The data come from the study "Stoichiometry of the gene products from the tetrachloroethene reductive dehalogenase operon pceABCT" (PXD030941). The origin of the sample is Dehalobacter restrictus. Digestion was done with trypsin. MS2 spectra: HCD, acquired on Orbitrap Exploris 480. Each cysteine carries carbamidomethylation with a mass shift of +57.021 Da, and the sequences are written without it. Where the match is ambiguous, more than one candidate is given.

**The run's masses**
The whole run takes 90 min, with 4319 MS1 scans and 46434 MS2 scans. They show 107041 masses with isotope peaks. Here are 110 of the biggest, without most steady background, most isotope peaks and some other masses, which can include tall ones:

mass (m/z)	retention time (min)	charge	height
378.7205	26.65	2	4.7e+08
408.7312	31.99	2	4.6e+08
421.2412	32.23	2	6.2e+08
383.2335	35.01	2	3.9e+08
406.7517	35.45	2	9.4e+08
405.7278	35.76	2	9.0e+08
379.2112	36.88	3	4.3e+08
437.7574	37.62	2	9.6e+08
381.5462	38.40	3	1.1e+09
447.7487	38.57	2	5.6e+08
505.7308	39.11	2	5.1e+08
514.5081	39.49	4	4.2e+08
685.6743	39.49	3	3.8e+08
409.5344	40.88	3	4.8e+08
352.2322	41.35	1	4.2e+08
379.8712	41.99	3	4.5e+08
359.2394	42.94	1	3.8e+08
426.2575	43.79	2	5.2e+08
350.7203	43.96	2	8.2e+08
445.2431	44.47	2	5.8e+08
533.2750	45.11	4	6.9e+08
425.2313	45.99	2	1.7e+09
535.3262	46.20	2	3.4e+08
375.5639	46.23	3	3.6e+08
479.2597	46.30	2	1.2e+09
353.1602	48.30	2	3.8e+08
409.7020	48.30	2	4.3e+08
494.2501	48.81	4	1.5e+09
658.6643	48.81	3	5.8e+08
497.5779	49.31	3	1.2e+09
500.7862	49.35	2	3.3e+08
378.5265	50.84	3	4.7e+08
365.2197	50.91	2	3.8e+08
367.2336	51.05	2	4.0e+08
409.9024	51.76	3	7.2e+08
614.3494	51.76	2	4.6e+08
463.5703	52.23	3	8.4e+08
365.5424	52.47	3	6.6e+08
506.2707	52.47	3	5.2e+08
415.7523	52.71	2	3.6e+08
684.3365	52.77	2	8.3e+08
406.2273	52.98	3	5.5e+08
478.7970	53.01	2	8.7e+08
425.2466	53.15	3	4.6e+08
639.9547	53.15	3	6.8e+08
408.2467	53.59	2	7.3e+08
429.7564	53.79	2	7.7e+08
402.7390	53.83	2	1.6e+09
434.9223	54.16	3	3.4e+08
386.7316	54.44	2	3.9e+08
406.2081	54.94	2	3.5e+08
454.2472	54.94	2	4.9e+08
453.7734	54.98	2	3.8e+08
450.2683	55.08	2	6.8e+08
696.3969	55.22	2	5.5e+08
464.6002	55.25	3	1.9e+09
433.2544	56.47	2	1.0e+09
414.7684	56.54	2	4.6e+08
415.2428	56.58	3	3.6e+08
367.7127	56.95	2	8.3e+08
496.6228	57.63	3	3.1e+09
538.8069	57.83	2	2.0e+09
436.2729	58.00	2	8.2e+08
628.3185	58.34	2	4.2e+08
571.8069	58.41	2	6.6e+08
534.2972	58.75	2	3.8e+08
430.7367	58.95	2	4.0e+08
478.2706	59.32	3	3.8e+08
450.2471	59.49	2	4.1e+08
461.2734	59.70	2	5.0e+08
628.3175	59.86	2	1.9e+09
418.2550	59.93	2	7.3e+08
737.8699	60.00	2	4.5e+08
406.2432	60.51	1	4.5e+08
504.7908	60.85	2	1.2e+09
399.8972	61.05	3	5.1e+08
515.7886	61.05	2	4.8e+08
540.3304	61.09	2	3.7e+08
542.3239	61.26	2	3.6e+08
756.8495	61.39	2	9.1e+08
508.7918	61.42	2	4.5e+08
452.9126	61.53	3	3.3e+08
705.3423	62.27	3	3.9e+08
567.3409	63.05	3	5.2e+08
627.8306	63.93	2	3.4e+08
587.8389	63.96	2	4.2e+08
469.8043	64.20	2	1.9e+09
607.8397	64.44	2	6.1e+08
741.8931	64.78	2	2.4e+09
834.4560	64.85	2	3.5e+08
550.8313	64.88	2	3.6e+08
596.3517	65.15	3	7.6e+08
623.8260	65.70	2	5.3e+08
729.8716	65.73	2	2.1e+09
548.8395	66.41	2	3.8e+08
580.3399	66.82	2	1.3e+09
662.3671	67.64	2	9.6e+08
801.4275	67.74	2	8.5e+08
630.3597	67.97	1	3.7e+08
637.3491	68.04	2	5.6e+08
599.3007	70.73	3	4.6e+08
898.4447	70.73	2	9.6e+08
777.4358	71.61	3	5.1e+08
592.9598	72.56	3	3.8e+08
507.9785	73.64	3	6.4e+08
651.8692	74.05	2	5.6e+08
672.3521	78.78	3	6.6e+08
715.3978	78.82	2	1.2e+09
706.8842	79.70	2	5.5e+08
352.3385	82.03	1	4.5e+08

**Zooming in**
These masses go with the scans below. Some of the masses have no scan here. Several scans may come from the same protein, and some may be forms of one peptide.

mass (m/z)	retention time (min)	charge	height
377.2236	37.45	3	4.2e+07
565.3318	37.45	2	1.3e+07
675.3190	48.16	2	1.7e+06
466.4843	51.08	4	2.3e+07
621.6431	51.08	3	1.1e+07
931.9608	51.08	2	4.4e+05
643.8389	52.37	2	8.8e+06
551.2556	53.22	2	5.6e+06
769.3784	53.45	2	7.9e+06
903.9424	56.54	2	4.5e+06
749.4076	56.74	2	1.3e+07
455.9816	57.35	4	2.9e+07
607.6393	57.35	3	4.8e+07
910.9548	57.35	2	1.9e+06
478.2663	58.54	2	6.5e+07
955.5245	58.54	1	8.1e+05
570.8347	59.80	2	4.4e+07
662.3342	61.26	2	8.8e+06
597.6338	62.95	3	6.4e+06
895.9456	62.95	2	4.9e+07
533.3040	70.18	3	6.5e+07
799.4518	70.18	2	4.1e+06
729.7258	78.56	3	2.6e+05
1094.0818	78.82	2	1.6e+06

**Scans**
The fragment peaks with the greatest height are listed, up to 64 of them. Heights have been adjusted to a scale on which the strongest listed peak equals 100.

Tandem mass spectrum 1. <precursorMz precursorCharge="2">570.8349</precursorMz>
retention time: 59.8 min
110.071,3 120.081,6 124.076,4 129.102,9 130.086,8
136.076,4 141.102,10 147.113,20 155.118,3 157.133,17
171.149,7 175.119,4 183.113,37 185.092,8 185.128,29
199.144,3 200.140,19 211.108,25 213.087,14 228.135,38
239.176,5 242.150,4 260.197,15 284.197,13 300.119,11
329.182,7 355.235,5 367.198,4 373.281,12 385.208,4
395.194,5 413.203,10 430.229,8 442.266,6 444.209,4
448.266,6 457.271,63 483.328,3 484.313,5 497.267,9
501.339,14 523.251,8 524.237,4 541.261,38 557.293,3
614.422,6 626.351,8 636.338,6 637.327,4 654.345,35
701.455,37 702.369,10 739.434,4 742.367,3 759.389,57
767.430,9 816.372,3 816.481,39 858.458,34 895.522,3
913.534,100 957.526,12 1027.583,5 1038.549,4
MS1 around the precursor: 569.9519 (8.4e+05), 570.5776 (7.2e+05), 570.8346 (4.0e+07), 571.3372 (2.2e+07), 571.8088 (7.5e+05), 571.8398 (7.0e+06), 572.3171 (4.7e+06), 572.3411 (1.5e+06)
Call: INPDSLQILK
Match confidence: 99%
Source protein: Glutamine--tRNA ligase (glnS, A0A857DLR3)
Ions assigned: 147.11 is y1, 260.20 is y2, 373.28 is y3, 501.34 is y4, 614.42 is y5, 701.46 is y6, 816.48 is y7, 913.53 is y8, 457.27 is y8 2+, 1027.58 is y9, 228.14 is b2, 129.10 is y1-H2O, 130.09 is y1-NH3, 483.33 is y4-H2O, 484.31 is y4-NH3, 895.52 is y8-H2O, 448.27 is y8-H2O 2+, 211.11 is b2-NH3, 200.14 is a2, 185.09 is int PD-CO, 213.09 is int PD, 242.15 is int LQ, 300.12 is int PDS, 329.18 is int SLQ, 355.24 is int LQI, 413.20 is int PDSL, 442.27 is int SLQI, 444.21 is int DSLQ, 541.26 is int PDSLQ, 654.35 is int PDSLQI

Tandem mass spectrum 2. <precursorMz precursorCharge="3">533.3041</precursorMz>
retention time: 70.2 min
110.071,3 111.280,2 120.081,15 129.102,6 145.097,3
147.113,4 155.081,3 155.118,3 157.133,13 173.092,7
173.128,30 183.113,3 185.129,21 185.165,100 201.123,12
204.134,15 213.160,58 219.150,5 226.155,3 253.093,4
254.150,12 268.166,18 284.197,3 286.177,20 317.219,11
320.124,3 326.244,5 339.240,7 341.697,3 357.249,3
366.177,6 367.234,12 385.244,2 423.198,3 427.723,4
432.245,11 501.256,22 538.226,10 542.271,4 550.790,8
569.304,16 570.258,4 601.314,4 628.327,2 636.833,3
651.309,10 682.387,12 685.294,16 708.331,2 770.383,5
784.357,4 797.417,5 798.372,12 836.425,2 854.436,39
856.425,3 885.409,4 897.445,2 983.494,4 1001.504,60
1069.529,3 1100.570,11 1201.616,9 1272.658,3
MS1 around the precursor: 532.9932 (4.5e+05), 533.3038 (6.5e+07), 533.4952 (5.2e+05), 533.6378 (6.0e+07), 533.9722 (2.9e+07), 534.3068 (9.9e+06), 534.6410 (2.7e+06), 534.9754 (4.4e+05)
Call: IVLATVFGDIHDIGK
Match confidence: 65%
Other possibilities: IVLATVFGDLHDIGK (confidence 30%)
Source protein: Cobalamin-binding protein (GQ588_06470, A0A857DJG3)
Ions assigned for the first candidate: 147.11 is y1, 204.13 is y2, 317.22 is y3, 432.25 is y4, 569.30 is y5, 682.39 is y6, 341.70 is y6 2+, 797.42 is y7, 854.44 is y8, 427.72 is y8 2+, 1001.50 is y9, 501.26 is y9 2+, 1100.57 is y10, 550.79 is y10 2+, 1201.62 is y11, 601.31 is y11 2+, 1272.66 is y12, 636.83 is y12 2+, 213.16 is b2, 326.24 is b3, 129.10 is y1-H2O, 836.43 is y8-H2O, 983.49 is y9-H2O, 542.27 is y10-NH3 2+, 185.17 is a2, 145.10 is int AT-CO, 155.08 is int AT-H2O, 157.13 is int LA-CO, 173.09 is int AT, 173.13 is int TV-CO, 183.11 is int TV-H2O, 185.13 is int LA, 201.12 is int TV, 253.09 is int HD, 268.17 is int LAT-H2O, 284.20 is int VLA, 286.18 is int LAT, 320.12 is int FGD, 366.18 is int DIH, 385.24 is int VLAT, 423.20 is int GDIH, 110.07 is immonium H, 120.08 is immonium F

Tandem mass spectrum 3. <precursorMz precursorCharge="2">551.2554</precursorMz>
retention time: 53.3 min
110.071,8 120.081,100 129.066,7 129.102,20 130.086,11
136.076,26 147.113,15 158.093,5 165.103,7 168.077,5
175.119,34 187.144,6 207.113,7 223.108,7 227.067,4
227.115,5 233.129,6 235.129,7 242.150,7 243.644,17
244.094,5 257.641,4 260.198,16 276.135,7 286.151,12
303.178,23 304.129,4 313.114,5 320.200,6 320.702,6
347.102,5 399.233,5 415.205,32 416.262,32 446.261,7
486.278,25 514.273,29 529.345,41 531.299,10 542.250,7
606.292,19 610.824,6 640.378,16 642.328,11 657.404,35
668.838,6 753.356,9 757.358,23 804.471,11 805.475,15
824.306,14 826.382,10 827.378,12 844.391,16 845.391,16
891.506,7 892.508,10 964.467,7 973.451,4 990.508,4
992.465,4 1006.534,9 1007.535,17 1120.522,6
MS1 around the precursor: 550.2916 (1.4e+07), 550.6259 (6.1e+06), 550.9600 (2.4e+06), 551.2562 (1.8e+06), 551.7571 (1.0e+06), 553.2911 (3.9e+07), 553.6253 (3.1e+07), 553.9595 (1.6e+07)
Call: QGYFCADLK
Match confidence: 99%
Source protein: Glutamine--tRNA ligase (glnS, A0A857DLR3)
Ions assigned: 147.11 is y1, 260.20 is y2, 446.26 is y4, 606.29 is y5, 753.36 is y6, 973.45 is y8, 129.10 is y1-H2O, 130.09 is y1-NH3, 168.08 is b2-H2O, 824.31 is b7-H2O, 158.09 is a2, 542.25 is parent-H2O 2+, 347.10 is int CAD, 120.08 is immonium F, 136.08 is immonium Y
Probably mixed in: SRGNVQDSFQLIQR [z=3] - 175.12 is y1, 303.18 is y2, 415.21 is b4, 416.26 is y3, 514.27 is b5, 529.35 is y4, 642.33 is b6, 657.40 is y5, 757.36 is b7, 804.47 is y6, 844.39 is b8, 891.51 is y7, 1006.53 is y8

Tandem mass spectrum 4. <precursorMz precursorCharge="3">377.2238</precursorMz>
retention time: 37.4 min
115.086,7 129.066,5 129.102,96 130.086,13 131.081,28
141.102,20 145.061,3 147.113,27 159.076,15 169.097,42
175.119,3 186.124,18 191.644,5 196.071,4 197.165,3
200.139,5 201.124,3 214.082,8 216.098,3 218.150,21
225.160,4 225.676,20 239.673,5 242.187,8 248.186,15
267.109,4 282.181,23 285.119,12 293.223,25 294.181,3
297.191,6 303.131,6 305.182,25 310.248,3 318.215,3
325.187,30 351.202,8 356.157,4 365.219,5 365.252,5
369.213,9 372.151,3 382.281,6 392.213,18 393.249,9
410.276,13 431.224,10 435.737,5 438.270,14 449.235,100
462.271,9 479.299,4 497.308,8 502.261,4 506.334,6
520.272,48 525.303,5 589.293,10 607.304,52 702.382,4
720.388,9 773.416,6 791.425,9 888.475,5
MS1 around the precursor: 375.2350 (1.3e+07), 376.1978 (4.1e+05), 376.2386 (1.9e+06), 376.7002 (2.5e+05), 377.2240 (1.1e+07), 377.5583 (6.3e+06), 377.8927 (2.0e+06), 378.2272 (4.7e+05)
Call: LKPALSAGSSAK
Match confidence: 99%
Source protein: Cobalamin-binding protein (GQ588_06470, A0A857DJG3)
Ions assigned: 147.11 is y1, 218.15 is y2, 305.18 is y3, 392.21 is y4, 449.24 is y5, 520.27 is y6, 607.30 is y7, 720.39 is y8, 791.43 is y9, 888.48 is y10, 242.19 is b2, 410.28 is b4, 129.10 is y1-H2O, 130.09 is y1-NH3, 200.14 is y2-H2O, 201.12 is y2-NH3, 431.22 is y5-H2O, 502.26 is y6-H2O, 589.29 is y7-H2O, 702.38 is y8-H2O, 773.42 is y9-H2O, 435.74 is y10-H2O 2+, 225.16 is b2-NH3, 393.25 is b4-NH3, 506.33 is b5-NH3, 382.28 is a4, 129.07 is int AG, 131.08 is int SA-CO, 141.10 is int PA-CO, 145.06 is int GS, 159.08 is int SA, 169.10 is int PA, 216.10 is int SAG, 282.18 is int PAL, 297.19 is int KPA, 303.13 is int SAGS, 369.21 is int PALS

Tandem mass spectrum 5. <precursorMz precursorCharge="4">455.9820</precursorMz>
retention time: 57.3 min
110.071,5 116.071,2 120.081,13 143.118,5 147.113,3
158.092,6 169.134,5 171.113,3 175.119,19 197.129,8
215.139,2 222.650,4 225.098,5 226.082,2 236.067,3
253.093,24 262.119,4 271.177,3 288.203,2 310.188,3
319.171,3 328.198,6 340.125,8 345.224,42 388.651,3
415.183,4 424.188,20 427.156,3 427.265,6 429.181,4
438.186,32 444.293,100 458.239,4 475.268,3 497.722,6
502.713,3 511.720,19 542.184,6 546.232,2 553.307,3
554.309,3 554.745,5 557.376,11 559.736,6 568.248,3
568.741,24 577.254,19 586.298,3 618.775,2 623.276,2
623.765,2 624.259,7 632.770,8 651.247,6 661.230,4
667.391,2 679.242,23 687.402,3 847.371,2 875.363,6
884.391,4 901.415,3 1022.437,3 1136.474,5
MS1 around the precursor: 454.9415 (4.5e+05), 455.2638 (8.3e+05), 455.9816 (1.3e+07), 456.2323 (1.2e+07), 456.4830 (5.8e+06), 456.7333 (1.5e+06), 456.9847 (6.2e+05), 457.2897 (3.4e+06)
Call: DHSSDHPVFNQIVGLR
Match confidence: 99%
Source protein: Glutamine--tRNA ligase (glnS, A0A857DLR3)
Ions assigned: 175.12 is y1, 288.20 is y2, 345.22 is y3, 444.29 is y4, 222.65 is y4 2+, 557.38 is y5, 253.09 is b2, 340.13 is b3, 427.16 is b4, 542.18 is b5, 679.24 is b6, 388.65 is b7 2+, 875.36 is b8, 438.19 is b8 2+, 1022.44 is b9, 511.72 is b9 2+, 1136.47 is b10, 568.74 is b10 2+, 632.77 is b11 2+, 158.09 is y1-NH3, 271.18 is y2-NH3, 328.20 is y3-NH3, 427.27 is y4-NH3, 661.23 is b6-H2O, 429.18 is b8-H2O 2+, 502.71 is b9-H2O 2+, 559.74 is b10-H2O 2+, 623.77 is b11-H2O 2+, 624.26 is b11-NH3 2+, 225.10 is a2, 651.25 is a6, 847.37 is a8, 143.12 is int GL-CO, 169.13 is int PV-CO, 171.11 is int GL, 197.13 is int PV, 262.12 is int FN, 458.24 is int PVFN, 586.30 is int PVFNQ, 110.07 is immonium H, 120.08 is immonium F

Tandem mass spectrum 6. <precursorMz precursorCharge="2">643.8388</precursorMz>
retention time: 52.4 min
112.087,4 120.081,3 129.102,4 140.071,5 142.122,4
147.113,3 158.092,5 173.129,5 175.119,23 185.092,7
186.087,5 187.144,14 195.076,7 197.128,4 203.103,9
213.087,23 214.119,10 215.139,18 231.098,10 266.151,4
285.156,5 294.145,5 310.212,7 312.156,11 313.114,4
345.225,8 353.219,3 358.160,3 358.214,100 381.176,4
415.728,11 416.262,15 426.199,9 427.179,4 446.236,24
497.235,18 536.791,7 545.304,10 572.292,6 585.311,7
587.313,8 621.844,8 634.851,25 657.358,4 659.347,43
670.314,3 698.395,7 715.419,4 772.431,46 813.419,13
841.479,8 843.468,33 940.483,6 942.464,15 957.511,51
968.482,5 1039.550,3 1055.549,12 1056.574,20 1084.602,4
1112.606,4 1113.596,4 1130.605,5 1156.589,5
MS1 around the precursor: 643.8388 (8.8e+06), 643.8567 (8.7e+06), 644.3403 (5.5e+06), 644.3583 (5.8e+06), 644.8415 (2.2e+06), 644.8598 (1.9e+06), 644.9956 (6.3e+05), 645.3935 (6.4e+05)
Call: ETVNALNEAGLR
Match confidence: 99%
Source protein: Cobalamin-binding protein (GQ588_06470, A0A857DJG3)
Ions assigned: 175.12 is y1, 345.23 is y3, 416.26 is y4, 545.30 is y5, 659.35 is y6, 772.43 is y7, 843.47 is y8, 957.51 is y9, 1056.57 is y10, 231.10 is b2, 158.09 is y1-NH3, 940.48 is y9-NH3, 1039.55 is y10-NH3, 213.09 is b2-H2O, 312.16 is b3-H2O, 426.20 is b4-H2O, 427.18 is b4-NH3, 497.24 is b5-H2O, 203.10 is a2, 186.09 is int NA, 214.12 is int VN, 285.16 is int VNA, 112.09 is immonium R-NH3
Probably mixed in: LTLEDIRPSSR [z=2] - 215.14 is b2, 446.24 is y4, 572.29 is b5, 715.42 is y6, 841.48 is b7

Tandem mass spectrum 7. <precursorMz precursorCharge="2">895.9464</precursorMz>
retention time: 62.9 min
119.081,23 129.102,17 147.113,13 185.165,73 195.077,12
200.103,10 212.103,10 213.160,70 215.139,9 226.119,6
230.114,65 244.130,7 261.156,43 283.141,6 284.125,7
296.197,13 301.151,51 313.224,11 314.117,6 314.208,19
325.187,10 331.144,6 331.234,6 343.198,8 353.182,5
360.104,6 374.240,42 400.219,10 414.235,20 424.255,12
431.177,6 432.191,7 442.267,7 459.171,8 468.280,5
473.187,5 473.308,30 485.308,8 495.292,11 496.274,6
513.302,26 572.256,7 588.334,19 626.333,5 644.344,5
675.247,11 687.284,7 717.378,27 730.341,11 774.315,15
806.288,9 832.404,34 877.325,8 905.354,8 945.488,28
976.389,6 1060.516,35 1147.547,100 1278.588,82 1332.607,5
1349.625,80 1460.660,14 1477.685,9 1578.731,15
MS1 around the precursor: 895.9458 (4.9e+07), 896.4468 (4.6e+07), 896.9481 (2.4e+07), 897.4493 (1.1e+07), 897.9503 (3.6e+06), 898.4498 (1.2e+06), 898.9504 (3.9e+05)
Call: VLTQAMSDLDEDVLNK
Match confidence: 99%
Source protein: Cobalamin-binding protein (GQ588_06470, A0A857DJG3)
Ions assigned: 147.11 is y1, 261.16 is y2, 374.24 is y3, 473.31 is y4, 588.33 is y5, 717.38 is y6, 832.40 is y7, 945.49 is y8, 1060.52 is y9, 1147.55 is y10, 1278.59 is y11, 1349.63 is y12, 1477.69 is y13, 1578.73 is y14, 213.16 is b2, 314.21 is b3, 442.27 is b4, 513.30 is b5, 644.34 is b6, 129.10 is y1-H2O, 244.13 is y2-NH3, 1332.61 is y12-NH3, 1460.66 is y13-NH3, 730.34 is y13-H2O 2+, 296.20 is b3-H2O, 424.26 is b4-H2O, 495.29 is b5-H2O, 496.27 is b5-NH3, 626.33 is b6-H2O, 185.17 is a2, 485.31 is a5, 200.10 is int QA, 212.10 is int TQ-H2O, 215.14 is int LT, 230.11 is int TQ, 283.14 is int TQA-H2O, 301.15 is int TQA, 325.19 is int LTQ-H2O, 331.14 is int QAM, 343.20 is int LTQ, 360.10 is int DED, 414.24 is int LTQA, 431.18 is int SDLD, 432.19 is int TQAM, 459.17 is int DEDV, 473.19 is int DLDE

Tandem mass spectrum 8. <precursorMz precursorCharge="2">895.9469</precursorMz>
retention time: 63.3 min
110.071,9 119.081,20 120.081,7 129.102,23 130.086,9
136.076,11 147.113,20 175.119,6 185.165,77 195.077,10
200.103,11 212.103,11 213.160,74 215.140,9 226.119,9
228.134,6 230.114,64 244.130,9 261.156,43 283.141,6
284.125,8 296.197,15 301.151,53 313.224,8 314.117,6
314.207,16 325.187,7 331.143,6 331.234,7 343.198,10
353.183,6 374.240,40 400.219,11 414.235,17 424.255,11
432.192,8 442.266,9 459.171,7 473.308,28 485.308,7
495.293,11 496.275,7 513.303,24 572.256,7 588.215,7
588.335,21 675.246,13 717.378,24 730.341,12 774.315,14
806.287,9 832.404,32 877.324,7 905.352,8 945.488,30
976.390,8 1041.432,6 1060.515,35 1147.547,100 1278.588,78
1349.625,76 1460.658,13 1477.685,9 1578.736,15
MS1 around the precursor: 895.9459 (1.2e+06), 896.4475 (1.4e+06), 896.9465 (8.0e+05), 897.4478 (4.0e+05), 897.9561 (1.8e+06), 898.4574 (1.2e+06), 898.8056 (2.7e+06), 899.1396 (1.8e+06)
Same precursor as scan 7 and at about the same time. The peaks in common include scan 7's y7, y8, y9, y10, y11, y12, y13 and y14.
Call: VLTQAMSDLDEDVLNK
Match confidence: 99%
Source protein: Cobalamin-binding protein (GQ588_06470, A0A857DJG3)
Ions assigned: 147.11 is y1, 261.16 is y2, 374.24 is y3, 473.31 is y4, 588.34 is y5, 717.38 is y6, 832.40 is y7, 945.49 is y8, 1060.52 is y9, 1147.55 is y10, 1278.59 is y11, 1349.63 is y12, 1477.69 is y13, 1578.74 is y14, 213.16 is b2, 314.21 is b3, 442.27 is b4, 513.30 is b5, 129.10 is y1-H2O, 130.09 is y1-NH3, 244.13 is y2-NH3, 1460.66 is y13-NH3, 730.34 is y13-H2O 2+, 296.20 is b3-H2O, 424.26 is b4-H2O, 495.29 is b5-H2O, 496.28 is b5-NH3, 185.17 is a2, 485.31 is a5, 200.10 is int QA, 212.10 is int TQ-H2O, 215.14 is int LT, 228.13 is int LN, 230.11 is int TQ, 283.14 is int TQA-H2O, 301.15 is int TQA, 325.19 is int LTQ-H2O, 331.14 is int QAM, 343.20 is int LTQ, 414.24 is int LTQA, 432.19 is int TQAM, 459.17 is int DEDV

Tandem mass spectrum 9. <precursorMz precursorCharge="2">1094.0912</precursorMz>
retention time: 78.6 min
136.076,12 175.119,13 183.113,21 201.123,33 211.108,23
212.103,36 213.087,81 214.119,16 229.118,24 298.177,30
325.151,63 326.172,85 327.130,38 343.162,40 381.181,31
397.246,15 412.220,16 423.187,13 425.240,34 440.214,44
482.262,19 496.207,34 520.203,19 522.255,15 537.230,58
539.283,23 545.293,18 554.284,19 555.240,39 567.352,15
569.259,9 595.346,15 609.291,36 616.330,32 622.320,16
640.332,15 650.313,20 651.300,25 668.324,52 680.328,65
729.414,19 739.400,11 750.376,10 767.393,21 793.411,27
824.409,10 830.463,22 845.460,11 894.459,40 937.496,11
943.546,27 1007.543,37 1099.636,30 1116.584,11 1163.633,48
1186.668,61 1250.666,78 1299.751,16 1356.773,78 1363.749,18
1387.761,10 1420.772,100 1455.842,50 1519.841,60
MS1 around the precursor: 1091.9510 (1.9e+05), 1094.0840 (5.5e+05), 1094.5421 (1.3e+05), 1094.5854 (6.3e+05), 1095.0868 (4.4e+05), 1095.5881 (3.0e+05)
Call: EVNPDIVGLSGVLTLALDSM(ox)K
Match confidence: 90%
Source protein: a variant or close relative of Cobalamin-binding protein (GQ588_06470, A0A857DJG3)
Ions assigned: 381.18 is y3, 496.21 is y4, 609.29 is y5, 680.33 is y6, 793.41 is y7, 894.46 is y8, 1007.54 is y9, 1163.63 is y11, 1250.67 is y12, 1363.75 is y13, 1420.77 is y14, 1519.84 is y15, 229.12 is b2, 343.16 is b3, 440.21 is b4, 555.24 is b5, 668.32 is b6, 767.39 is b7, 824.41 is b8, 937.50 is b9, 616.33 is y6-CH4SO, 729.41 is y7-CH4SO, 830.46 is y8-CH4SO, 943.55 is y9-CH4SO, 545.29 is y10-NH3 2+, 1099.64 is y11-CH4SO, 1186.67 is y12-CH4SO, 1299.75 is y13-CH4SO, 1356.77 is y14-CH4SO, 1455.84 is y15-CH4SO, 211.11 is b2-H2O, 325.15 is b3-H2O, 423.19 is b4-NH3, 537.23 is b5-H2O, 650.31 is b6-H2O, 651.30 is b6-NH3, 201.12 is a2, 412.22 is a4, 640.33 is a6, 739.40 is a7, 212.10 is int NP, 213.09 is int PD, 214.12 is int VN, 326.17 is int PDI, 327.13 is int NPD, 425.24 is int PDIV, 482.26 is int PDIVG, 595.35 is int PDIVGL

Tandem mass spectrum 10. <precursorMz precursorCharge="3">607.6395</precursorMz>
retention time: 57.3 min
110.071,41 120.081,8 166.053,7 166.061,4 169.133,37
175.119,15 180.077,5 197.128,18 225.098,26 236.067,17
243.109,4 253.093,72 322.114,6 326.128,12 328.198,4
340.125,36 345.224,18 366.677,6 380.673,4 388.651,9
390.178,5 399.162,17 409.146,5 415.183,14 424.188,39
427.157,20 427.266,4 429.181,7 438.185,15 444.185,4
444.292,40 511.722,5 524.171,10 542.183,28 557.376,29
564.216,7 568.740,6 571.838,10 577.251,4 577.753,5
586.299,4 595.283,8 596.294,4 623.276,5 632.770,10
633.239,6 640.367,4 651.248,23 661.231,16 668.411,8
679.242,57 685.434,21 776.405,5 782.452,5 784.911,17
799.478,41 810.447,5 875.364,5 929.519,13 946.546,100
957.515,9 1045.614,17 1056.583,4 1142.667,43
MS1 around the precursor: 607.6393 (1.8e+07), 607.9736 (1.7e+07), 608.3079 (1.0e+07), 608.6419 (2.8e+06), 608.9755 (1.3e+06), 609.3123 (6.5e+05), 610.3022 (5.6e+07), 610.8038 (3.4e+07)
Same neutral mass as scan 5, in a different charge state and at about the same time. Recurring here: scan 5's b8 2+, b9 2+, b10 2+, b11 2+, y1, y3, y4 and y5.
Call: DHSSDHPVFNQIVGLR
Match confidence: 99%
Source protein: Glutamine--tRNA ligase (glnS, A0A857DLR3)
Ions assigned: 175.12 is y1, 345.22 is y3, 444.29 is y4, 557.38 is y5, 685.43 is y6, 799.48 is y7, 946.55 is y8, 1045.61 is y9, 1142.67 is y10, 571.84 is y10 2+, 640.37 is y11 2+, 784.91 is y14 2+, 253.09 is b2, 340.13 is b3, 427.16 is b4, 542.18 is b5, 679.24 is b6, 388.65 is b7 2+, 875.36 is b8, 438.19 is b8 2+, 511.72 is b9 2+, 568.74 is b10 2+, 632.77 is b11 2+, 328.20 is y3-NH3, 427.27 is y4-NH3, 668.41 is y6-NH3, 782.45 is y7-NH3, 929.52 is y8-NH3, 776.41 is y14-NH3 2+, 322.11 is b3-H2O, 409.15 is b4-H2O, 524.17 is b5-H2O, 661.23 is b6-H2O, 429.18 is b8-H2O 2+, 225.10 is a2, 399.16 is a4, 651.25 is a6, 169.13 is int PV-CO, 197.13 is int PV, 243.11 is int NQ, 390.18 is int FNQ, 586.30 is int PVFNQ, 110.07 is immonium H, 120.08 is immonium F

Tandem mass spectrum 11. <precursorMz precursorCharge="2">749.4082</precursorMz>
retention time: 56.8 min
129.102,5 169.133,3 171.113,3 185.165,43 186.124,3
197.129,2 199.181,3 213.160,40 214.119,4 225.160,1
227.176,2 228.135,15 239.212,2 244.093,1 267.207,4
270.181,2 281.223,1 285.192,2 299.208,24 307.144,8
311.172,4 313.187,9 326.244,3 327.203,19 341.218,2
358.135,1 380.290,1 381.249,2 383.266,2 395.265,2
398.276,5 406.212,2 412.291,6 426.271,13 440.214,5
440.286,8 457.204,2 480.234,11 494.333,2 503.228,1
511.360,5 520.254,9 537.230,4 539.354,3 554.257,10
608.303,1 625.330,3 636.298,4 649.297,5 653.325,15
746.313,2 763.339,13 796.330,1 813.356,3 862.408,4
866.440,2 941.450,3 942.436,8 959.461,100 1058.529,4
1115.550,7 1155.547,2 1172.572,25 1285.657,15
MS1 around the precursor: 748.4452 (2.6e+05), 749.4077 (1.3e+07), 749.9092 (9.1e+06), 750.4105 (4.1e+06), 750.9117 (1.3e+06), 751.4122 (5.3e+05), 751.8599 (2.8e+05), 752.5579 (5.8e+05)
Call: VIIGGVPVNENVCK
Match confidence: 99%
Source protein: Cobalamin-binding protein (GQ588_06470, A0A857DJG3)
Ions assigned: 307.14 is y2, 406.21 is y3, 520.25 is y4, 649.30 is y5, 763.34 is y6, 862.41 is y7, 959.46 is y8, 480.23 is y8 2+, 1058.53 is y9, 1115.55 is y10, 1172.57 is y11, 1285.66 is y12, 213.16 is b2, 326.24 is b3, 383.27 is b4, 440.29 is b5, 539.35 is b6, 129.10 is y1-H2O, 503.23 is y4-NH3, 746.31 is y6-NH3, 941.45 is y8-H2O, 942.44 is y8-NH3, 1155.55 is y11-NH3, 185.17 is a2, 412.29 is a5, 511.36 is a6, 169.13 is int VP-CO, 171.11 is int IG, 186.12 is int VN-CO, 197.13 is int VP, 199.18 is int II-CO, 214.12 is int VN, 227.18 is int II, 228.14 is int IGG, 244.09 is int NE, 311.17 is int PVN, 327.20 is int IGGV, 341.22 is int IIGG, 358.14 is int NEN, 440.21 is int PVNE, 457.20 is int VNEN, 554.26 is int PVNEN, 653.33 is int PVNENV

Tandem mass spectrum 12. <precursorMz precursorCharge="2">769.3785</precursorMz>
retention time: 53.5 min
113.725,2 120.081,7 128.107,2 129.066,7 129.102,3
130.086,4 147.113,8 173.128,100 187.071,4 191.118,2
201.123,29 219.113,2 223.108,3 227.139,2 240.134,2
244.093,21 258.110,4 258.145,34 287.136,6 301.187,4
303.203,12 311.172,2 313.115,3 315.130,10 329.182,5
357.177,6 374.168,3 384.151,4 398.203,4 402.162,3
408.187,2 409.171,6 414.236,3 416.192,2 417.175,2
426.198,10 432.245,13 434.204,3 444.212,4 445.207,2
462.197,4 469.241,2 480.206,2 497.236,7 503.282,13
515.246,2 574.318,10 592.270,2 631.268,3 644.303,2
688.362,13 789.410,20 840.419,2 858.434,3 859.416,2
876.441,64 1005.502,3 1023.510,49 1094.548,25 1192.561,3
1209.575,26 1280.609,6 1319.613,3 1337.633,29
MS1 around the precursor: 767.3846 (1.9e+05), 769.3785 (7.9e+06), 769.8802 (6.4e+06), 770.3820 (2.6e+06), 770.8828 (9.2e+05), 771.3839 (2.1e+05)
Call: SIGADAFSTNAAEGVK
Match confidence: 99%
Source protein: Cobalamin-binding protein (GQ588_06470, A0A857DJG3)
Ions assigned: 147.11 is y1, 303.20 is y3, 432.25 is y4, 503.28 is y5, 574.32 is y6, 688.36 is y7, 789.41 is y8, 876.44 is y9, 1023.51 is y10, 1094.55 is y11, 1209.58 is y12, 1280.61 is y13, 1337.63 is y14, 201.12 is b2, 258.15 is b3, 329.18 is b4, 444.21 is b5, 515.25 is b6, 129.10 is y1-H2O, 130.09 is y1-NH3, 414.24 is y4-H2O, 858.43 is y9-H2O, 859.42 is y9-NH3, 1005.50 is y10-H2O, 1319.61 is y14-H2O, 240.13 is b3-H2O, 311.17 is b4-H2O, 426.20 is b5-H2O, 497.24 is b6-H2O, 644.30 is b7-H2O, 173.13 is a2, 301.19 is a4, 129.07 is int GA, 187.07 is int AD, 191.12 is int AF-CO, 219.11 is int AF, 244.09 is int GAD, 258.11 is int ADA, 287.14 is int TNA, 315.13 is int GADA, 357.18 is int IGAD, 374.17 is int STNA, 120.08 is immonium F

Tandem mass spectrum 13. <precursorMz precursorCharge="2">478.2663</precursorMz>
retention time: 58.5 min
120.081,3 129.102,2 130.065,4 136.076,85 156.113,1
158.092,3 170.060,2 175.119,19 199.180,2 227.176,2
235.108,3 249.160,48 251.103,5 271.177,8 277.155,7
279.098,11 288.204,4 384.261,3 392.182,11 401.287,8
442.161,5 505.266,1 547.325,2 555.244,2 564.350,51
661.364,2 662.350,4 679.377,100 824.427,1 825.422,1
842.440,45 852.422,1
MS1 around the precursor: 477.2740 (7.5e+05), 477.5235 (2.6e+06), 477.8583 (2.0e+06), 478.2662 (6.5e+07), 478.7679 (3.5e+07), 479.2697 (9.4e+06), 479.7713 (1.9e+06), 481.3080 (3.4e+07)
Call: LYDYLIR
Match confidence: 99%
Source protein: Glutamine--tRNA ligase (glnS, A0A857DLR3)
Ions assigned: 175.12 is y1, 288.20 is y2, 401.29 is y3, 564.35 is y4, 679.38 is y5, 842.44 is y6, 277.16 is b2, 392.18 is b3, 555.24 is b4, 158.09 is y1-NH3, 271.18 is y2-NH3, 384.26 is y3-NH3, 547.33 is y4-NH3, 661.36 is y5-H2O, 662.35 is y5-NH3, 824.43 is y6-H2O, 825.42 is y6-NH3, 249.16 is a2, 199.18 is int LI-CO, 227.18 is int LI, 251.10 is int YD-CO, 279.10 is int YD, 442.16 is int YDY, 505.27 is int DYLI, 136.08 is immonium Y

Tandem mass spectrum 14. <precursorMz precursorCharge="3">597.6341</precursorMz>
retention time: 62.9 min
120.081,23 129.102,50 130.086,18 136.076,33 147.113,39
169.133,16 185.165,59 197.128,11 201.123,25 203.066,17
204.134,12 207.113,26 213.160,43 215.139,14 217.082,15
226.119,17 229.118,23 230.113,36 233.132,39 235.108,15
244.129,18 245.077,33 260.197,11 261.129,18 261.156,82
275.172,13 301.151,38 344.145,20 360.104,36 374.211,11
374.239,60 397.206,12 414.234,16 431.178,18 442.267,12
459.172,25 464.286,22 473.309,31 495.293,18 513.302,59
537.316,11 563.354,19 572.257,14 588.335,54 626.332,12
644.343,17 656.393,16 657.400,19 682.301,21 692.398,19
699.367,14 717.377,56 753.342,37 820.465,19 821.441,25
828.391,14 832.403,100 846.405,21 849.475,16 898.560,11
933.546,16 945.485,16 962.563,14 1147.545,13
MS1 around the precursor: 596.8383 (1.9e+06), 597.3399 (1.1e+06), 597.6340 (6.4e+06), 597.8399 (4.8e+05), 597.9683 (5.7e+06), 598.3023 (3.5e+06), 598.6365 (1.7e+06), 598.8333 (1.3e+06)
Same neutral mass as scan 8, in a different charge state and at about the same time. Shared peaks include that scan's y2, y3, y4, y5, y6, y7, y8 and y10.
Call: VLTQAMSDLDEDVLNK
Match confidence: 99%
Source protein: Cobalamin-binding protein (GQ588_06470, A0A857DJG3)
Ions assigned: 147.11 is y1, 261.16 is y2, 374.24 is y3, 473.31 is y4, 588.34 is y5, 717.38 is y6, 832.40 is y7, 945.49 is y8, 1147.55 is y10, 213.16 is b2, 442.27 is b4, 513.30 is b5, 644.34 is b6, 846.41 is b8, 129.10 is y1-H2O, 130.09 is y1-NH3, 244.13 is y2-NH3, 699.37 is y6-H2O, 495.29 is b5-H2O, 626.33 is b6-H2O, 828.39 is b8-H2O, 185.17 is a2, 197.13 is int LT-H2O, 201.12 is int DL-CO, 203.07 is int SD, 215.14 is int LT, 217.08 is int DE-CO, 229.12 is int DL, 230.11 is int TQ, 245.08 is int DE, 301.15 is int TQA, 344.15 is int DLD, 360.10 is int DED, 414.23 is int LTQA, 431.18 is int SDLD, 459.17 is int DEDV

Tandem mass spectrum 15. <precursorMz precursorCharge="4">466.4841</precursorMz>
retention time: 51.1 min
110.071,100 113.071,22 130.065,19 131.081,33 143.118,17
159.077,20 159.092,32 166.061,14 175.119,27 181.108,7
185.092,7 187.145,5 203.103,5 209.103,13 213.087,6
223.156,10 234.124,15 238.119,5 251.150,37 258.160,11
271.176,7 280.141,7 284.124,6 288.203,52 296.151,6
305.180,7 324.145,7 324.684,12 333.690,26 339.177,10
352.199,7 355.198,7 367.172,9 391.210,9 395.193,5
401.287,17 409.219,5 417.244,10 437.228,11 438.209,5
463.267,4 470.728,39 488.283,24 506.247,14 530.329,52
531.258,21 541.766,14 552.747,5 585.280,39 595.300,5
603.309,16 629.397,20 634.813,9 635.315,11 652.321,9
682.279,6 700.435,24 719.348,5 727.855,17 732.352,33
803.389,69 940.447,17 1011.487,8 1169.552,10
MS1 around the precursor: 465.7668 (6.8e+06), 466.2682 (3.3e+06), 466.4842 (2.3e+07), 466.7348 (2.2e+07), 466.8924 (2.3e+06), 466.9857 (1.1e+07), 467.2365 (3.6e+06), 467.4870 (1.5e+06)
Call: GTLHWVSAAHAEDAEIR
Match confidence: 99%
Source protein: Glutamine--tRNA ligase (glnS, A0A857DLR3)
Ions assigned: 175.12 is y1, 288.20 is y2, 417.24 is y3, 488.28 is y4, 603.31 is y5, 732.35 is y6, 803.39 is y7, 940.45 is y8, 470.73 is y8 2+, 1011.49 is y9, 506.25 is y9 2+, 541.77 is y10 2+, 1169.55 is y11, 585.28 is y11 2+, 634.81 is y12 2+, 727.86 is y13 2+, 531.26 is y14 3+, 159.08 is b2, 409.22 is b4, 595.30 is b5, 271.18 is y2-NH3, 719.35 is y13-NH3 2+, 131.08 is a2, 181.11 is int AH-CO, 209.10 is int AH, 223.16 is int LH-CO, 251.15 is int LH, 280.14 is int AAH, 296.15 is int HW-CO, 324.15 is int HW, 352.20 is int TLH, 367.17 is int SAAH, 437.23 is int LHW, 110.07 is immonium H, 159.09 is immonium W, 635.32 is y12 2+ isotope
Probably mixed in: ETAVEIIR [z=2] - 401.29 is y3, 530.33 is y4, 629.40 is y5, 700.44 is y6

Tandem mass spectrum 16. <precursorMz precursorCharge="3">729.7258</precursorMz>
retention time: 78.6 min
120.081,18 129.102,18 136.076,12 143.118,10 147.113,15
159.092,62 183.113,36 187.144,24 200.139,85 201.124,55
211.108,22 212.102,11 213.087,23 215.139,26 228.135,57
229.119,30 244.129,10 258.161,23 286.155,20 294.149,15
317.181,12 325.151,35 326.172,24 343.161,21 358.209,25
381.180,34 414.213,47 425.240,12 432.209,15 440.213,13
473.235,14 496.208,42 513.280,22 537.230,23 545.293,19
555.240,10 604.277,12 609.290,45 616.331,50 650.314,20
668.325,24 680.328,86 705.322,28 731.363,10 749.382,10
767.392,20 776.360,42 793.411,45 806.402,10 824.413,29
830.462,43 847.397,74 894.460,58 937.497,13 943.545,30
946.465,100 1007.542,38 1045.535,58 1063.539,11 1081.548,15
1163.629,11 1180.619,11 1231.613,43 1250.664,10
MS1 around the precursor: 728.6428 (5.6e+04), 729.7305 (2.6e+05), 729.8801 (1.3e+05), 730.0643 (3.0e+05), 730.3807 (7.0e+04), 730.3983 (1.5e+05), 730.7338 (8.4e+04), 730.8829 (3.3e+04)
The same neutral mass as scan 9, in a different charge state and at about the same time. Shared peaks include scan 9's y4, y5, y6, y7, y8, y9, y11 and y12.
Call: EVNPDIVGLSGVLTLALDSM(ox)K
Match confidence: 99%
Source protein: a variant or close relative of Cobalamin-binding protein (GQ588_06470, A0A857DJG3)
Ions assigned: 147.11 is y1, 294.15 is y2, 381.18 is y3, 496.21 is y4, 609.29 is y5, 680.33 is y6, 793.41 is y7, 894.46 is y8, 1007.54 is y9, 1163.63 is y11, 1250.66 is y12, 229.12 is b2, 343.16 is b3, 440.21 is b4, 555.24 is b5, 668.33 is b6, 767.39 is b7, 824.41 is b8, 937.50 is b9, 1081.55 is b11, 1180.62 is b12, 129.10 is y1-H2O, 317.18 is y3-CH4SO, 432.21 is y4-CH4SO, 616.33 is y6-CH4SO, 830.46 is y8-CH4SO, 943.55 is y9-CH4SO, 545.29 is y10-NH3 2+, 211.11 is b2-H2O, 325.15 is b3-H2O, 537.23 is b5-H2O, 650.31 is b6-H2O, 749.38 is b7-H2O, 806.40 is b8-H2O, 1063.54 is b11-H2O, 201.12 is a2, 187.14 is int LT-CO, 212.10 is int NP, 213.09 is int PD, 215.14 is int LT, 244.13 is int SGV, 326.17 is int PDI, 425.24 is int PDIV

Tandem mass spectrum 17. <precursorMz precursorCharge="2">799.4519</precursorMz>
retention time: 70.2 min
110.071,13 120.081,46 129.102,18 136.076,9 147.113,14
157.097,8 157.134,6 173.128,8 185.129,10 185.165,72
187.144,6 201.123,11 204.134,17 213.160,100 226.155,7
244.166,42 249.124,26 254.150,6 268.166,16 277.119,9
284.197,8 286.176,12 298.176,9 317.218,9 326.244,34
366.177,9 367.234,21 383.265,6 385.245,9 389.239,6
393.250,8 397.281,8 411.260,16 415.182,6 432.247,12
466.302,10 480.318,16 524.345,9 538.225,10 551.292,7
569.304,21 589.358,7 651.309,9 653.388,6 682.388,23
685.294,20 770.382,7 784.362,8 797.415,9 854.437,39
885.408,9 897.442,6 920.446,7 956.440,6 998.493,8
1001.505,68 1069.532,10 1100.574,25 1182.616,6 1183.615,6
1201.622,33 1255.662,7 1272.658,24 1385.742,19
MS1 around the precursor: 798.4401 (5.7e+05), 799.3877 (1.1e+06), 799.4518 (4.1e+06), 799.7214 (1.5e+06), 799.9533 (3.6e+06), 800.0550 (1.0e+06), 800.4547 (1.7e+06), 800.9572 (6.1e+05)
Call: IVLATVFGDIHDIGK
Match confidence: 65%
Other possibilities: IVLATVFGDLHDIGK (confidence 30%)
Source protein: Cobalamin-binding protein (GQ588_06470, A0A857DJG3)
Ions assigned for the first candidate: 147.11 is y1, 204.13 is y2, 317.22 is y3, 432.25 is y4, 569.30 is y5, 682.39 is y6, 797.42 is y7, 854.44 is y8, 1001.51 is y9, 1100.57 is y10, 1201.62 is y11, 1272.66 is y12, 1385.74 is y13, 213.16 is b2, 326.24 is b3, 397.28 is b4, 129.10 is y1-H2O, 551.29 is y5-H2O, 1183.62 is y11-H2O, 480.32 is b5-H2O, 185.17 is a2, 157.13 is int LA-CO, 173.13 is int TV-CO, 185.13 is int LA, 201.12 is int TV, 268.17 is int LAT-H2O, 284.20 is int VLA, 286.18 is int LAT, 366.18 is int DIH, 385.25 is int VLAT, 110.07 is immonium H, 120.08 is immonium F

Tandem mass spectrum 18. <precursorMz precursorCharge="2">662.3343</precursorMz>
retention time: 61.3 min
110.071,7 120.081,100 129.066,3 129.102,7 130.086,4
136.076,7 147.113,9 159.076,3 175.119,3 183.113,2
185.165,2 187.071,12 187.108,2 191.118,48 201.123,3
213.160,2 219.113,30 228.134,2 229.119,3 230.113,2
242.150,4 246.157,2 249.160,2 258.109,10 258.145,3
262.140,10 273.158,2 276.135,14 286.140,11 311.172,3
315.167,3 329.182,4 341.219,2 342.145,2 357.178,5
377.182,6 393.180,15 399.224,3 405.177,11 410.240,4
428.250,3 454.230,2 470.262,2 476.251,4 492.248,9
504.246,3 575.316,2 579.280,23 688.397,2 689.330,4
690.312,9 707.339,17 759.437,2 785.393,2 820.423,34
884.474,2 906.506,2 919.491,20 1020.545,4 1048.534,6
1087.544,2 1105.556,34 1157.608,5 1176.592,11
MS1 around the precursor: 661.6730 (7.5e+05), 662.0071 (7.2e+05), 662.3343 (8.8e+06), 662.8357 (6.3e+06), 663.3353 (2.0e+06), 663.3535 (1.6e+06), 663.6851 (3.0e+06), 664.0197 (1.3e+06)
Call: FAGEVLQSVMDK
Match confidence: 99%
Source protein: Cobalamin-binding protein (GQ588_06470, A0A857DJG3)
Ions assigned: 147.11 is y1, 262.14 is y2, 393.18 is y3, 492.25 is y4, 579.28 is y5, 707.34 is y6, 820.42 is y7, 919.49 is y8, 1048.53 is y9, 1105.56 is y10, 1176.59 is y11, 219.11 is b2, 276.14 is b3, 405.18 is b4, 504.25 is b5, 129.10 is y1-H2O, 130.09 is y1-NH3, 689.33 is y6-H2O, 690.31 is y6-NH3, 1087.54 is y10-H2O, 191.12 is a2, 377.18 is a4, 476.25 is a5, 129.07 is int AG, 159.08 is int GE-CO, 185.17 is int VL-CO, 187.07 is int GE, 187.11 is int SV, 201.12 is int EV-CO, 213.16 is int VL, 229.12 is int EV, 242.15 is int LQ, 258.11 is int AGE, 286.14 is int GEV, 311.17 is int LQS-H2O, 315.17 is int QSV, 329.18 is int LQS, 341.22 is int VLQ, 357.18 is int AGEV, 399.22 is int GEVL, 428.25 is int VLQS, 470.26 is int EVLQ, 120.08 is immonium F

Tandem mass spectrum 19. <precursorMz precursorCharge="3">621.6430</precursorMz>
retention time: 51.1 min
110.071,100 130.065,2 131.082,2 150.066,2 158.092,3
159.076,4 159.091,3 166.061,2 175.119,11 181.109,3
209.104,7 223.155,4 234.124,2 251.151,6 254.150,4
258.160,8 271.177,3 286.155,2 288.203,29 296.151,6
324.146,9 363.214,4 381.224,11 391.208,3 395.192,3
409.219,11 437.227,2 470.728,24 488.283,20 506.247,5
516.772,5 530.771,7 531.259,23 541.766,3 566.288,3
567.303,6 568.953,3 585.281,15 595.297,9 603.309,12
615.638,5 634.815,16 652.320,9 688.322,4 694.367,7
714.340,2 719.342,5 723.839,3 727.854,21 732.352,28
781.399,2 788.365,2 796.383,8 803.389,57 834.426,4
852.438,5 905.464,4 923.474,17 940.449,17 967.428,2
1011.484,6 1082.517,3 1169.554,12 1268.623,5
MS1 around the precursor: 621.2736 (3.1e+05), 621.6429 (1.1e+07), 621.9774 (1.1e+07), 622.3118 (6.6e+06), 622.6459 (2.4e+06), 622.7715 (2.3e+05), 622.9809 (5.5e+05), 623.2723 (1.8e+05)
The same neutral mass as scan 15, in a different charge state and at about the same time. Shared peaks include scan 15's y9, y9 2+, y10 2+, y11, y11 2+, y12 2+, y13 2+ and y14 3+.
Call: GTLHWVSAAHAEDAEIR
Match confidence: 99%
Source protein: Glutamine--tRNA ligase (glnS, A0A857DLR3)
Ions assigned: 175.12 is y1, 288.20 is y2, 488.28 is y4, 603.31 is y5, 732.35 is y6, 803.39 is y7, 940.45 is y8, 470.73 is y8 2+, 1011.48 is y9, 506.25 is y9 2+, 1082.52 is y10, 541.77 is y10 2+, 1169.55 is y11, 585.28 is y11 2+, 1268.62 is y12, 634.82 is y12 2+, 727.85 is y13 2+, 796.38 is y14 2+, 531.26 is y14 3+, 568.95 is y15 3+, 159.08 is b2, 409.22 is b4, 595.30 is b5, 694.37 is b6, 781.40 is b7, 852.44 is b8, 923.47 is b9, 530.77 is b10 2+, 566.29 is b11 2+, 688.32 is b13 2+, 723.84 is b14 2+, 788.37 is b15 2+, 158.09 is y1-NH3, 271.18 is y2-NH3, 714.34 is y6-H2O, 719.34 is y13-NH3 2+, 254.15 is b3-H2O, 834.43 is b8-H2O, 905.46 is b9-H2O, 131.08 is a2, 381.22 is a4, 567.30 is a5, 615.64 is parent-H2O 3+, 181.11 is int AH-CO, 209.10 is int AH, 223.16 is int LH-CO, 251.15 is int LH, 258.16 is int WV-CO, 286.16 is int WV, 296.15 is int HW-CO, 324.15 is int HW, 437.23 is int LHW, 110.07 is immonium H, 159.09 is immonium W

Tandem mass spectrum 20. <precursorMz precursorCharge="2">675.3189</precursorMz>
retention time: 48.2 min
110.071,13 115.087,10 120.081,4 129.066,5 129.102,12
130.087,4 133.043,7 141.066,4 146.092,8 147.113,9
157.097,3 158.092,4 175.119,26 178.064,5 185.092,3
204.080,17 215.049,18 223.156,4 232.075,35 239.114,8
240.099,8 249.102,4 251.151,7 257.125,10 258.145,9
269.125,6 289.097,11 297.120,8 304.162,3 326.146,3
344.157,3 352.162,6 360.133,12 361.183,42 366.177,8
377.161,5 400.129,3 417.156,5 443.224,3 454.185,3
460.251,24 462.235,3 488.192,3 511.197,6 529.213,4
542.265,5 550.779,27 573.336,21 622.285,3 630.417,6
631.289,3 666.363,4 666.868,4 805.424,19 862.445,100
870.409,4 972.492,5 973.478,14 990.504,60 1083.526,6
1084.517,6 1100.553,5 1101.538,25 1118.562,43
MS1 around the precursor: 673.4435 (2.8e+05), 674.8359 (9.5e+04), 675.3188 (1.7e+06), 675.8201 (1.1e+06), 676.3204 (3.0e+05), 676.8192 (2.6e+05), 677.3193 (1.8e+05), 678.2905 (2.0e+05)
Call: ACQQGMTLVGER
Match confidence: 99%
Source protein: Cobalamin-binding protein (GQ588_06470, A0A857DJG3)
Ions assigned: 175.12 is y1, 304.16 is y2, 361.18 is y3, 460.25 is y4, 573.34 is y5, 805.42 is y7, 862.45 is y8, 990.50 is y9, 1118.56 is y10, 232.08 is b2, 360.13 is b3, 488.19 is b4, 158.09 is y1-NH3, 344.16 is y3-NH3, 443.22 is y4-NH3, 972.49 is y9-H2O, 973.48 is y9-NH3, 1100.55 is y10-H2O, 1101.54 is y10-NH3, 550.78 is y10-H2O 2+, 631.29 is y11-NH3 2+, 204.08 is a2, 129.10 is int VG-CO, 157.10 is int VG, 257.13 is int QQ, 289.10 is int CQ, 417.16 is int CQQ, 133.04 is immonium C(cam)

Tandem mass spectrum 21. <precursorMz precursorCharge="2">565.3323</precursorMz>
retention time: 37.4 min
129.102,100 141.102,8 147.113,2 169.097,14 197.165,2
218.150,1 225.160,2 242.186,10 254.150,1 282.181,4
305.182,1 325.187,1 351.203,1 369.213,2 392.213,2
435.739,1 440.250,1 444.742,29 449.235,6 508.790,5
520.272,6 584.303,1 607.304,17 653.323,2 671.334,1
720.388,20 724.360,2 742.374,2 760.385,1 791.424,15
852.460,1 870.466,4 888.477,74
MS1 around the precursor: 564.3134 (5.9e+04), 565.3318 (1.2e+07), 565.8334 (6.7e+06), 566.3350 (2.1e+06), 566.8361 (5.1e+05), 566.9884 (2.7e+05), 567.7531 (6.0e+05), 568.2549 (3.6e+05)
The same neutral mass as scan 4, in a different charge state and at about the same time. Shared peaks include scan 4's y3, y4, y5, y6, y7, y8, y9 and y10.
Call: LKPALSAGSSAK
Match confidence: 99%
Source protein: Cobalamin-binding protein (GQ588_06470, A0A857DJG3)
Ions assigned: 147.11 is y1, 218.15 is y2, 305.18 is y3, 392.21 is y4, 449.24 is y5, 520.27 is y6, 607.30 is y7, 720.39 is y8, 791.42 is y9, 888.48 is y10, 444.74 is y10 2+, 508.79 is y11 2+, 242.19 is b2, 129.10 is y1-H2O, 870.47 is y10-H2O, 435.74 is y10-H2O 2+, 225.16 is b2-NH3, 141.10 is int PA-CO, 169.10 is int PA, 282.18 is int PAL, 369.21 is int PALS, 440.25 is int PALSA

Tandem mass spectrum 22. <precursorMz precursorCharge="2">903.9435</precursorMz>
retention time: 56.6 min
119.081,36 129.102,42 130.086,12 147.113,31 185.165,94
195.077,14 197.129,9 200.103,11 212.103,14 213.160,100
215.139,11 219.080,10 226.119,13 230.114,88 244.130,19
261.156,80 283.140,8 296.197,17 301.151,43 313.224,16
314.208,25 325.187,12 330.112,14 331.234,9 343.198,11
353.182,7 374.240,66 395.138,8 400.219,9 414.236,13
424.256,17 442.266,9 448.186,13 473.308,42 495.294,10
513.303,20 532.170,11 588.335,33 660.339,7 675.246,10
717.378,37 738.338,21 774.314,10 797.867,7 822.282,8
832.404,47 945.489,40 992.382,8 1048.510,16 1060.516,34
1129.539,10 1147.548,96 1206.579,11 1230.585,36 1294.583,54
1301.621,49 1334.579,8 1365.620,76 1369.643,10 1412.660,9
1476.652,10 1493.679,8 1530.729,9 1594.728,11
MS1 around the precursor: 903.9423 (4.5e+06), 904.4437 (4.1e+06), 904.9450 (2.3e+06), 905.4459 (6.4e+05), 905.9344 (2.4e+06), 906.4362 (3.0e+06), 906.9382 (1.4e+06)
Relative to scan 14, this peptide measures about 15.99 Da heavier. Shared peaks include that scan's y2, y3, y4, y5, y6, y7, y8 and y10. Shifted by that mass: that scan's b6 to 660.34.
Call: VLTQAM(ox)SDLDEDVLNK
Match confidence: 99%
Source protein: Cobalamin-binding protein (GQ588_06470, A0A857DJG3)
Ions assigned: 147.11 is y1, 261.16 is y2, 374.24 is y3, 473.31 is y4, 588.34 is y5, 717.38 is y6, 832.40 is y7, 945.49 is y8, 1060.52 is y9, 1147.55 is y10, 1294.58 is y11, 1365.62 is y12, 1493.68 is y13, 1594.73 is y14, 797.87 is y14 2+, 213.16 is b2, 314.21 is b3, 442.27 is b4, 513.30 is b5, 660.34 is b6, 1334.58 is b12, 129.10 is y1-H2O, 130.09 is y1-NH3, 244.13 is y2-NH3, 1129.54 is y10-H2O, 1230.59 is y11-CH4SO, 1301.62 is y12-CH4SO, 1476.65 is y13-NH3, 738.34 is y13-H2O 2+, 1530.73 is y14-CH4SO, 296.20 is b3-H2O, 424.26 is b4-H2O, 495.29 is b5-H2O, 1369.64 is b13-CH4SO, 185.17 is a2, 197.13 is int LT-H2O, 200.10 is int QA, 212.10 is int TQ-H2O, 215.14 is int LT, 219.08 is int AM(ox), 230.11 is int TQ, 283.14 is int TQA-H2O, 301.15 is int TQA, 325.19 is int LTQ-H2O, 343.20 is int LTQ, 414.24 is int LTQA, 448.19 is int TQAM(ox)

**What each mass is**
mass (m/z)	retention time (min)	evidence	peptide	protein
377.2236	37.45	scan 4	LKPALSAGSSAK	Cobalamin-binding protein (A0A857DJG3)
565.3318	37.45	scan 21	LKPALSAGSSAK	Cobalamin-binding protein (A0A857DJG3)
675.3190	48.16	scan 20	ACQQGMTLVGER	Cobalamin-binding protein (A0A857DJG3)
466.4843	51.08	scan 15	GTLHWVSAAHAEDAEIR	glnS
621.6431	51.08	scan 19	GTLHWVSAAHAEDAEIR	glnS
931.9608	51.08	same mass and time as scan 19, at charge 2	GTLHWVSAAHAEDAEIR	glnS
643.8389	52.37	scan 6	ETVNALNEAGLR	Cobalamin-binding protein (A0A857DJG3)
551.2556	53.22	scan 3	QGYFCADLK	glnS
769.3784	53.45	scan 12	SIGADAFSTNAAEGVK	Cobalamin-binding protein (A0A857DJG3)
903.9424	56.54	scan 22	VLTQAM(ox)SDLDEDVLNK	Cobalamin-binding protein (A0A857DJG3)
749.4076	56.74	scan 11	VIIGGVPVNENVCK	Cobalamin-binding protein (A0A857DJG3)
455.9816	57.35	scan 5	DHSSDHPVFNQIVGLR	glnS
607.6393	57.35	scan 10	DHSSDHPVFNQIVGLR	glnS
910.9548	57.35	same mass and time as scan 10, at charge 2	DHSSDHPVFNQIVGLR	glnS
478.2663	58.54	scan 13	LYDYLIR	glnS
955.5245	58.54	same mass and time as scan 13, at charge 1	LYDYLIR	glnS
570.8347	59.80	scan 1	INPDSLQILK	glnS
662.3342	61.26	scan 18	FAGEVLQSVMDK	Cobalamin-binding protein (A0A857DJG3)
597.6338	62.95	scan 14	VLTQAMSDLDEDVLNK	Cobalamin-binding protein (A0A857DJG3)
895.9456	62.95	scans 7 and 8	VLTQAMSDLDEDVLNK	Cobalamin-binding protein (A0A857DJG3)
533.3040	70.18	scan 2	IVLATVFGDIHDIGK (I or L uncertain)	Cobalamin-binding protein (A0A857DJG3)
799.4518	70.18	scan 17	IVLATVFGDIHDIGK (I or L uncertain)	Cobalamin-binding protein (A0A857DJG3)
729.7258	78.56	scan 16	EVNPDIVGLSGVLTLALDSM(ox)K	a variant or close relative of Cobalamin-binding protein (A0A857DJG3)
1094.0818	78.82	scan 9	EVNPDIVGLSGVLTLALDSM(ox)K	a variant or close relative of Cobalamin-binding protein (A0A857DJG3)

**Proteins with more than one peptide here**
- Scans 1, 3, 5, 10, 13, 15 and 19: 5 peptides of Glutamine--tRNA ligase (glnS, A0A857DLR3). These scans cover residues 462-485, 504-513 and 535-559 of its 567 residues.
- Scans 2, 4, 6, 7, 8, 9, 11, 12, 14, 16, 17, 18, 20, 21 and 22: 9 peptides of Cobalamin-binding protein (GQ588_06470, A0A857DJG3) or of its close relatives.